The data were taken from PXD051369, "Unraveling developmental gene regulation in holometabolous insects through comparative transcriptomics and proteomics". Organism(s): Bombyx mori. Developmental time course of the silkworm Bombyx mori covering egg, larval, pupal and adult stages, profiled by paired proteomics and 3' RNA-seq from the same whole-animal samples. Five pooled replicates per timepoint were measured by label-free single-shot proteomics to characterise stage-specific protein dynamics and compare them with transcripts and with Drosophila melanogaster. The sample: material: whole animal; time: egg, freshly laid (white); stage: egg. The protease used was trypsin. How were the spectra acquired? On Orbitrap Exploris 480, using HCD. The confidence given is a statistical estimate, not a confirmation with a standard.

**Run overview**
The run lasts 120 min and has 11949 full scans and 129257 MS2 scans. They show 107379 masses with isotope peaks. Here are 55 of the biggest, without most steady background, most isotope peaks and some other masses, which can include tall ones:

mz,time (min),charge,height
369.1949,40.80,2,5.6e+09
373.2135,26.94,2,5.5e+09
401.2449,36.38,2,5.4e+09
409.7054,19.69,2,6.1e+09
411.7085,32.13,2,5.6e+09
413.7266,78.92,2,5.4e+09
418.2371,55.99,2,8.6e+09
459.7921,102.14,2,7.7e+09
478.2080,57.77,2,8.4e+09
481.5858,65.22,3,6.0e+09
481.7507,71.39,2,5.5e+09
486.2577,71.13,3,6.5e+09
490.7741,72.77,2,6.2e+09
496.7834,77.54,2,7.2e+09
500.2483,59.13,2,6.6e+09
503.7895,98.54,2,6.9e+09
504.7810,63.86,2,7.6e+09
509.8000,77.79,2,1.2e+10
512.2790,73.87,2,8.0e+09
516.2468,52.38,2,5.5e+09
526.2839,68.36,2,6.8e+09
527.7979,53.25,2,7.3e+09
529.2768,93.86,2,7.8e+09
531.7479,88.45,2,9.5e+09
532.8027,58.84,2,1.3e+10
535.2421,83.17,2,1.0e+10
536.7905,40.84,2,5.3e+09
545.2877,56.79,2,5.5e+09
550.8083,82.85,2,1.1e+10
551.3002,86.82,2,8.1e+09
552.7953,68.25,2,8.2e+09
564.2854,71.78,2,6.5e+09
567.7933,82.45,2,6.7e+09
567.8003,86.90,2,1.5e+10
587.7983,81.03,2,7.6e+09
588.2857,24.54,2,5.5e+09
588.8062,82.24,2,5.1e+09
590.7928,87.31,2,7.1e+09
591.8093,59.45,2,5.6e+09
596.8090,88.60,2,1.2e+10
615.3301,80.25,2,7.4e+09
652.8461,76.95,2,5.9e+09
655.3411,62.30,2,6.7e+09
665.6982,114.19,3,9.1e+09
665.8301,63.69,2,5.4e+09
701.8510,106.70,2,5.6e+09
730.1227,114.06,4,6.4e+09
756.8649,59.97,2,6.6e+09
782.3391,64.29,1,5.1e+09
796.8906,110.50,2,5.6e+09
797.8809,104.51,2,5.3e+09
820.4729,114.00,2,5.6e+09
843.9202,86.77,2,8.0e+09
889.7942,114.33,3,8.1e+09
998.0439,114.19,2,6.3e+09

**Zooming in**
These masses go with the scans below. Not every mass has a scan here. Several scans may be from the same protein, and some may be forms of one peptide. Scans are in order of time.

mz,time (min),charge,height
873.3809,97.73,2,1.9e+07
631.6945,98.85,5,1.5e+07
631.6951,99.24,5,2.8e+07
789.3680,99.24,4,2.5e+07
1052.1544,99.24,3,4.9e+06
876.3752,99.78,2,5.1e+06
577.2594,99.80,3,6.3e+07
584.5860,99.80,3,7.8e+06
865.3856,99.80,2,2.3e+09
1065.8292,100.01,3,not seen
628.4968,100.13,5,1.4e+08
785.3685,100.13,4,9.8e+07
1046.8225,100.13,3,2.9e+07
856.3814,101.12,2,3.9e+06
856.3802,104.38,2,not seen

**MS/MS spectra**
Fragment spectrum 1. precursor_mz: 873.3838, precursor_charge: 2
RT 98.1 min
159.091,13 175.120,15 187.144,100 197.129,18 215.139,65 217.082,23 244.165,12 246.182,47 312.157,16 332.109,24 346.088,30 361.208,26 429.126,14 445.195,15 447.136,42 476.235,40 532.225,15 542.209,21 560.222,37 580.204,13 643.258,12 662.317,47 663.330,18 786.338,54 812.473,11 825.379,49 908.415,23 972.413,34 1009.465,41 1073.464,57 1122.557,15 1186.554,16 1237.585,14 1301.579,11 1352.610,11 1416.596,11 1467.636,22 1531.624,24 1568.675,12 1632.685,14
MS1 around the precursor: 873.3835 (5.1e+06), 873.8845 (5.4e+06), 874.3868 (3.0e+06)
Possible sequences:
1) ITDDDLTM(+15.99)YWDDVK (99%)
Protein: Vitellogenin (VG, Q27309)
Explained peaks: y2 at 246.182, y3 at 361.208, y4 at 476.235, y5 at 662.317, y6 at 825.379, y7 at 972.413, y8 at 1073.464, y9 at 1186.554, y10 at 1301.579, y11 at 1416.596, y12 at 1531.624, y13 at 1632.685, b2 at 215.139, b4 at 445.195, b5 at 560.222, y7-CH4SO at 908.415, y8-CH4SO at 1009.465, y11-CH4SO at 1352.610, y12-CH4SO at 1467.636, y13-CH4SO at 1568.675, b2-H2O at 197.129, b3-H2O at 312.157, b5-H2O at 542.209, a2 at 187.144, a5 at 532.225, internal-TD at 217.082, internal-TDD at 332.109, internal-DDD at 346.088, internal-TDDD at 447.136, internal-YWDD at 580.204, imm. W at 159.091

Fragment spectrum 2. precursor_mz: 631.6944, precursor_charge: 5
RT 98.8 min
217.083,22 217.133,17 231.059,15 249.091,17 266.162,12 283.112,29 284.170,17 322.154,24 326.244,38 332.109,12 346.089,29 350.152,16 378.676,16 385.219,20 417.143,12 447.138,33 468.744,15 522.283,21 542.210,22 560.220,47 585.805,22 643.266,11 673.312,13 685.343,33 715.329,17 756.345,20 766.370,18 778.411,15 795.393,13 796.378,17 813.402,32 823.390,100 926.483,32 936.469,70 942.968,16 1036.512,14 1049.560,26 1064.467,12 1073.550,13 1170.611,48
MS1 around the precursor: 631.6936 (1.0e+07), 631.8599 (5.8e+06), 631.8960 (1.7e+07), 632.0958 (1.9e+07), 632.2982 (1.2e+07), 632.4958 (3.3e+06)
Possible sequences:
1) ITDDDLTM(+15.99)YWDDVKEQPFLQYHTHK (98%)
Protein: Vitellogenin (VG, Q27309)
Explained peaks: y2 at 284.170, y3 at 385.219, y4 at 522.283, y5 at 685.343, y6 at 813.402, y7 at 926.483, y8 at 1073.550, y9 at 1170.611, y9^2 at 585.805, y12^2 at 778.411, y15^2 at 942.968, b5 at 560.220, b6 at 673.312, y2-H2O at 266.162, y6-H2O at 795.393, y6-NH3 at 796.378, b5-H2O at 542.210, b7-H2O at 756.345, internal-TD at 217.083, internal-TM(+15.99) at 249.091, internal-YW-CO at 322.154, internal-TDD at 332.109, internal-DDD at 346.089, internal-YW at 350.152, internal-WDD at 417.143, internal-TDDD at 447.138
Probably mixed in: VLILGGC(+57.02)GFIGR/2 at m/z 631.36, with b3 at 326.244, y7 at 766.370, y8 at 823.390, y9 at 936.469, y10 at 1049.560

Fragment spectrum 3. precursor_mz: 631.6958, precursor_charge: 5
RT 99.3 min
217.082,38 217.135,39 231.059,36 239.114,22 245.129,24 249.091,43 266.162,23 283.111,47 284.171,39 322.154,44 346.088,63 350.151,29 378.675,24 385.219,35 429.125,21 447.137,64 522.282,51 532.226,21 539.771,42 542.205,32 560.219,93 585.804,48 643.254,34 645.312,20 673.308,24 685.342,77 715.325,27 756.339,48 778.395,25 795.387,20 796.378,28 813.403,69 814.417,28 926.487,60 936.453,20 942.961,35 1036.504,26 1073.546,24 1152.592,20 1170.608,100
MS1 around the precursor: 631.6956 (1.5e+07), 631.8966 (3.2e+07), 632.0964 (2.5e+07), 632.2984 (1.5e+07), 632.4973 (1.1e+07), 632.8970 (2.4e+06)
The same precursor as scan 2. The peaks in common include scan 2's y5, y6, y7, y8, y9, y9^2, y12^2 and y15^2.
Possible sequences:
1) ITDDDLTM(+15.99)YWDDVKEQPFLQYHTHK (98%)
Protein: Vitellogenin (VG, Q27309)
Explained peaks: y2 at 284.171, y3 at 385.219, y4 at 522.282, y5 at 685.342, y6 at 813.403, y7 at 926.487, y8 at 1073.546, y9 at 1170.608, y9^2 at 585.804, y12^2 at 778.395, y15^2 at 942.961, b5 at 560.219, b6 at 673.308, y2-H2O at 266.162, y6-H2O at 795.387, y6-NH3 at 796.378, y9-H2O at 1152.592, b5-H2O at 542.205, b7-H2O at 756.339, a5 at 532.226, a6 at 645.312, internal-TD at 217.082, internal-PF-CO at 217.135, internal-HT at 239.114, internal-PF at 245.129, internal-TM(+15.99) at 249.091, internal-YW-CO at 322.154, internal-DDD at 346.088, internal-YW at 350.151, internal-TDDD at 447.137

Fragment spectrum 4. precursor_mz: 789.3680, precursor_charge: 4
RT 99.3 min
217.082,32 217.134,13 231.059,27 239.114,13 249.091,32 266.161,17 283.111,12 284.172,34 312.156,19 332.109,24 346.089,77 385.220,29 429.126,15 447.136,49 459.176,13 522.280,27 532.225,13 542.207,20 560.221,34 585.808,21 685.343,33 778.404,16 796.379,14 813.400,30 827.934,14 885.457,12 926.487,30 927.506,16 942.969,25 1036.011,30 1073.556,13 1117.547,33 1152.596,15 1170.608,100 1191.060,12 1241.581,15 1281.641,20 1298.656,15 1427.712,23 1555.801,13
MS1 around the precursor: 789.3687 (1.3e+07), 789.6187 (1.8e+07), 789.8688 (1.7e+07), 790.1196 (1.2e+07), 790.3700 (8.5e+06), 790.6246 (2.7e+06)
The same neutral mass as scan 3, at another charge and at about the same time. The peaks in common include scan 3's y5, y6, y7, y8, y9, y9^2, y12^2 and y15^2.
Possible sequences:
1) ITDDDLTM(+15.99)YWDDVKEQPFLQYHTHK (99%)
Protein: Vitellogenin (VG, Q27309)
Explained peaks: y2 at 284.172, y3 at 385.220, y4 at 522.280, y5 at 685.343, y6 at 813.400, y7 at 926.487, y8 at 1073.556, y9 at 1170.608, y9^2 at 585.808, y10 at 1298.656, y11 at 1427.712, y12 at 1555.801, y12^2 at 778.404, y13^2 at 827.934, y14^2 at 885.457, y15^2 at 942.969, y16^2 at 1036.011, y17^2 at 1117.547, y18^2 at 1191.060, y19^2 at 1241.581, b5 at 560.221, y2-H2O at 266.161, y6-NH3 at 796.379, y9-H2O at 1152.596, y10-NH3 at 1281.641, b3-H2O at 312.156, b5-H2O at 542.207, a5 at 532.225, internal-TD at 217.082, internal-HT at 239.114, internal-TM(+15.99) at 249.091, internal-TDD at 332.109, internal-DDD at 346.089, internal-TDDD at 447.136, internal-DDDL at 459.176

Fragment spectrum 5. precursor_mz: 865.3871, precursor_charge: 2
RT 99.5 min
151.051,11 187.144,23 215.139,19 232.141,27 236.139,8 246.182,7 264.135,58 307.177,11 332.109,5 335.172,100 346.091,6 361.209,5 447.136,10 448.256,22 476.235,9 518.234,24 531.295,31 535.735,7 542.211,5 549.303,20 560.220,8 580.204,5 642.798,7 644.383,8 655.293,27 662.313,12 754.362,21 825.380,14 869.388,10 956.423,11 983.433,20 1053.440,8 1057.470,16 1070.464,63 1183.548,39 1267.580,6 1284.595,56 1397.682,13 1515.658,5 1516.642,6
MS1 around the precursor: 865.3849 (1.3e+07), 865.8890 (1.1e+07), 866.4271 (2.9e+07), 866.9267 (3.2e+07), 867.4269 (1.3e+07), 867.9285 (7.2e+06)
Compared with scan 1, this peptide measures about 15.99 Da lighter. Shared peaks include that scan's b2, b5, y2, y3, y4, y5 and y6. Shifted by that mass: scan 1's y7 to 956.423, y8 to 1057.470.
Possible sequences:
1) ITDDDLTMYWDDVK (99%)
Protein: Vitellogenin (VG, Q27309)
Explained peaks: y2 at 246.182, y3 at 361.209, y4 at 476.235, y5 at 662.313, y6 at 825.380, y7 at 956.423, y8 at 1057.470, b2 at 215.139, b5 at 560.220, y10-H2O at 1267.580, b5-H2O at 542.211, b6-H2O at 655.293, a2 at 187.144, internal-TDD at 332.109, internal-DDD at 346.091, internal-TDDD at 447.136, internal-YWDD at 580.204

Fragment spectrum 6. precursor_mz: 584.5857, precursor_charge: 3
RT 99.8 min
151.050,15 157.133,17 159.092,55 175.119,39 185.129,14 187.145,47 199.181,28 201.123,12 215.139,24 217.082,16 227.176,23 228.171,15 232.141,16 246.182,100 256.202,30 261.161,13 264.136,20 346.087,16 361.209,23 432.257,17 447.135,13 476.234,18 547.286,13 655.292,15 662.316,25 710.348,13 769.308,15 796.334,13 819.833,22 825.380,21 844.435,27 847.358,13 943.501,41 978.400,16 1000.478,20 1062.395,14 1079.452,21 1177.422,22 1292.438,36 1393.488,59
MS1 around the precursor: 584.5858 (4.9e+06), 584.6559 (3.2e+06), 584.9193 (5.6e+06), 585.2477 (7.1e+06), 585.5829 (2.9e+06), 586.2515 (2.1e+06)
Possible sequences: no peptide assigned

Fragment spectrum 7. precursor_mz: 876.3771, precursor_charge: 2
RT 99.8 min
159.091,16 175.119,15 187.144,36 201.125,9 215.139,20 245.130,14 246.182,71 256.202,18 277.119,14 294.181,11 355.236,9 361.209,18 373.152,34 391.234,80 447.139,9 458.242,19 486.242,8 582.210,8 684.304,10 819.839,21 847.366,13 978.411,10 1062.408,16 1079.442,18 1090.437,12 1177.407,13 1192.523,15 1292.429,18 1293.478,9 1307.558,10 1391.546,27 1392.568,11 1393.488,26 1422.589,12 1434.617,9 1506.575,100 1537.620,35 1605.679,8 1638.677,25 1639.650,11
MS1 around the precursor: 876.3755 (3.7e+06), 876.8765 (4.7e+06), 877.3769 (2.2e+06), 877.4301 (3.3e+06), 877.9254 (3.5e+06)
Against scan 5, this peptide measures about 21.98 Da heavier. Recurring here: that scan's b2, y2 and y3. Moved by the same mass: scan 5's y5 to 684.304, y6 to 847.366, y7 to 978.411, y8 to 1079.442.
Possible sequences:
1) ITDDDLTMYWDDVK and a sodium ion in place of a proton (+21.982 Da), position not fixed by the fragments (90%)
Protein: Vitellogenin (VG, Q27309)
Explained peaks: y2 at 246.182, y3 at 361.209, y5 at 684.304, y6 at 847.366, y7 at 978.411, y8 at 1079.442, y9 at 1192.523, y10 at 1307.558, y11 at 1422.589, y12 at 1537.620, y13 at 1638.677, y13^2 at 819.839, b2 at 215.139, b11 at 1391.546, b12 at 1506.575, y8-NH3 at 1062.408, a2 at 187.144, internal-TDDD at 447.139, imm. W at 159.091

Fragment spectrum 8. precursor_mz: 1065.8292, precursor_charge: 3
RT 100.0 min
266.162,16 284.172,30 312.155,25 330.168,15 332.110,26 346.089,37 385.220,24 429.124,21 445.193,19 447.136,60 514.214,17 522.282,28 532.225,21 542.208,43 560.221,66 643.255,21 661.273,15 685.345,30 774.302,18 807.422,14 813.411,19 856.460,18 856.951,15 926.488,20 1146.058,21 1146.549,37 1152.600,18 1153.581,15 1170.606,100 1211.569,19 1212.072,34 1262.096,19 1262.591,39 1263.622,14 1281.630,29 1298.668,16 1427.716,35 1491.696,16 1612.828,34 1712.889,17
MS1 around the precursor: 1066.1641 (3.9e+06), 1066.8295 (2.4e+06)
Against scan 4, the neutral mass is about 41.02 Da heavier. Recurring here: scan 4's y3, y4, y5, y6, y7, y9, y10 and y11. Shifted by that mass, divided by the ion's charge: scan 4's y18^2 to 1211.569, y19^2 to 1262.096.
Possible sequences:
1) ITDDDLTMYWDDVK(+57.02)EQPFLQYHTHK (75%)
Protein: Vitellogenin (VG, Q27309), if the peptide is right
Explained peaks: y2 at 284.172, y3 at 385.220, y4 at 522.282, y5 at 685.345, y6 at 813.411, y7 at 926.488, y9 at 1170.606, y10 at 1298.668, y11 at 1427.716, y12 at 1612.828, y13^2 at 856.460, y17^2 at 1146.058, y18^2 at 1211.569, y19^2 at 1262.096, b3 at 330.168, b4 at 445.193, b5 at 560.221, y2-H2O at 266.162, y9-H2O at 1152.600, y9-NH3 at 1153.581, y10-NH3 at 1281.630, b3-H2O at 312.155, b5-H2O at 542.208, a5 at 532.225, internal-TDD at 332.110, internal-DDD at 346.089, internal-TDDD at 447.136, y18^2 iso1 at 1212.072, y19^2 iso1 at 1262.591

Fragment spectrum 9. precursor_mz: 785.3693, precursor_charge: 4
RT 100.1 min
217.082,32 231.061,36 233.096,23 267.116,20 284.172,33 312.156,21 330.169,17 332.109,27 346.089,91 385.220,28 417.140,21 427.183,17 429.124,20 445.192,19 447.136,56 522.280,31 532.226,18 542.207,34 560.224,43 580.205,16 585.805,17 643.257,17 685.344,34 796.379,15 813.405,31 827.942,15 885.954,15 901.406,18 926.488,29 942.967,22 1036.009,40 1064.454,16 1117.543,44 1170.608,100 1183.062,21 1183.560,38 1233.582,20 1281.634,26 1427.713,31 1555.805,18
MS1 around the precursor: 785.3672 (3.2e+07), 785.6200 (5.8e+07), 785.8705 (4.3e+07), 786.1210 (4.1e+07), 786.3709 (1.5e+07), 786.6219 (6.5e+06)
Relative to scan 2, this peptide measures about 15.99 Da lighter. The peaks in common include scan 2's y3, y4, y5, y6, y7, y9, y9^2 and y15^2.
Possible sequences:
1) ITDDDLTMYWDDVKEQPFLQYHTHK (99%)
Protein: Vitellogenin (VG, Q27309)
Explained peaks: y2 at 284.172, y3 at 385.220, y4 at 522.280, y5 at 685.344, y6 at 813.405, y7 at 926.488, y9 at 1170.608, y9^2 at 585.805, y11 at 1427.713, y12 at 1555.805, y13^2 at 827.942, y15^2 at 942.967, y16^2 at 1036.009, y17^2 at 1117.543, y18^2 at 1183.062, y19^2 at 1233.582, b3 at 330.169, b4 at 445.192, b5 at 560.224, y6-NH3 at 796.379, y10-NH3 at 1281.634, b3-H2O at 312.156, b4-H2O at 427.183, b5-H2O at 542.207, a5 at 532.226, internal-TD at 217.082, internal-DD at 231.061, internal-TM at 233.096, internal-TDD at 332.109, internal-DDD at 346.089, internal-WDD at 417.140, internal-TDDD at 447.136, internal-YWDD at 580.205, y18^2 iso1 at 1183.560

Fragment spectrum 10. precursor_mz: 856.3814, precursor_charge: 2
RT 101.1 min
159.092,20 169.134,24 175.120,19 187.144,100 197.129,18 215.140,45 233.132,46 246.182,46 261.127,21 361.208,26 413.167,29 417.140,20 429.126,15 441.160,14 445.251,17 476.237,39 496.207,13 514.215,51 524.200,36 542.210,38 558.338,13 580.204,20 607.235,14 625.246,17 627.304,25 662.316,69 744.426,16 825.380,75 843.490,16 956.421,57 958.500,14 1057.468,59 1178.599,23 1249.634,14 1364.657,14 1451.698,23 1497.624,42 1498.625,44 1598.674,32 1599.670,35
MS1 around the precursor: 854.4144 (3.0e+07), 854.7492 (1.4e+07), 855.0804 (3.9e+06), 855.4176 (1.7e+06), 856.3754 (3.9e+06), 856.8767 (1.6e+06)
Possible sequences:
1) ITDD(-18.01)DLTMYWDDVK (30%)
2) ITD(-18.01)DDLTMYWDDVK (30%)
3) ITDDD(-18.01)LTMYWDDVK (30%)
Same sequence; the site is what is uncertain.
Protein: Vitellogenin (VG, Q27309)
Explained peaks, assuming the first: y2 at 246.182, y3 at 361.208, y4 at 476.237, y5 at 662.316, y6 at 825.380, y7 at 956.421, y8 at 1057.468, y12 at 1497.624, y13 at 1598.674, b2 at 215.140, b5 at 542.210, b2-H2O at 197.129, b5-H2O at 524.200, a2 at 187.144, a5 at 514.215, internal-WDD at 417.140, internal-TDD(-18.01)D at 429.126, internal-DD(-18.01)DL at 441.160, internal-YWDD at 580.204, imm. W at 159.092, y12 iso1 at 1498.625, y13 iso1 at 1599.670

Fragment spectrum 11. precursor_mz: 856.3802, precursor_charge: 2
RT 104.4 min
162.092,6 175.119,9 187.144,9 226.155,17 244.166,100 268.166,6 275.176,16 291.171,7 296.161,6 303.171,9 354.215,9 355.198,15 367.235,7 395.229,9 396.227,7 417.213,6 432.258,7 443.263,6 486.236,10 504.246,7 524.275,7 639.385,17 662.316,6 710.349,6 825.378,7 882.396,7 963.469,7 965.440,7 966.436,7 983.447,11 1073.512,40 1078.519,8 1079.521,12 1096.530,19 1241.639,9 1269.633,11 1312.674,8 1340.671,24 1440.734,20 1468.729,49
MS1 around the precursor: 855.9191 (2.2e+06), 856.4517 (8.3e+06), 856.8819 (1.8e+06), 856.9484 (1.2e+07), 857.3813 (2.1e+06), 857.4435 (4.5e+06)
Possible sequences:
1) ITDDD(-18.01)LTMYWDDVK (10%)
2) ITD(-18.01)DDLTMYWDDVK (10%)
3) ITDD(-18.01)DLTMYWDDVK (10%)
4) IT(-18.01)DDDLTMYWDDVK (5%)
Same sequence; the site is what is uncertain.
Protein: Vitellogenin (VG, Q27309), if the peptide is right
Explained peaks, assuming the first: y5 at 662.316, y6 at 825.378, a2 at 187.144

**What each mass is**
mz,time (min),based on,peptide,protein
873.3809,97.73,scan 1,ITDDDLTM(+15.99)YWDDVK,VG
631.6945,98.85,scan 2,ITDDDLTM(+15.99)YWDDVKEQPFLQYHTHK,VG
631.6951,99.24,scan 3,ITDDDLTM(+15.99)YWDDVKEQPFLQYHTHK,VG
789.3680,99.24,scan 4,ITDDDLTM(+15.99)YWDDVKEQPFLQYHTHK,VG
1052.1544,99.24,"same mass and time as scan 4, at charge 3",ITDDDLTM(+15.99)YWDDVKEQPFLQYHTHK,VG
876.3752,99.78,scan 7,ITDDDLTMYWDDVK with a sodium ion in place of a proton (+21.982 Da) (unlocalised),VG
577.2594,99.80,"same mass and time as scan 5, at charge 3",ITDDDLTMYWDDVK,VG
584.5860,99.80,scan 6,not assigned,-
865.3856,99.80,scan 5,ITDDDLTMYWDDVK,VG
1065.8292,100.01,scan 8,ITDDDLTMYWDDVK(+57.02)EQPFLQYHTHK (uncertain),"VG, if the peptide is right"
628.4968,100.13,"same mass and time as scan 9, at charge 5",ITDDDLTMYWDDVKEQPFLQYHTHK,VG
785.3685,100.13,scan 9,ITDDDLTMYWDDVKEQPFLQYHTHK,VG
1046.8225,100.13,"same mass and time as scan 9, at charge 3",ITDDDLTMYWDDVKEQPFLQYHTHK,VG
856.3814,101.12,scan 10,ITDD(-18.01)DLTMYWDDVK (site uncertain),VG
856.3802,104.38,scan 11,ITDDD(-18.01)LTMYWDDVK (only a guess),"VG, if the peptide is right"

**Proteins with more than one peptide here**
- Scans 1, 2, 3, 4, 5, 7, 9 and 10: 2 peptides of Vitellogenin (VG, Q27309). These scans cover residues 1541-1565 of its 1782 residues. Scans 8 and 11 may belong here too.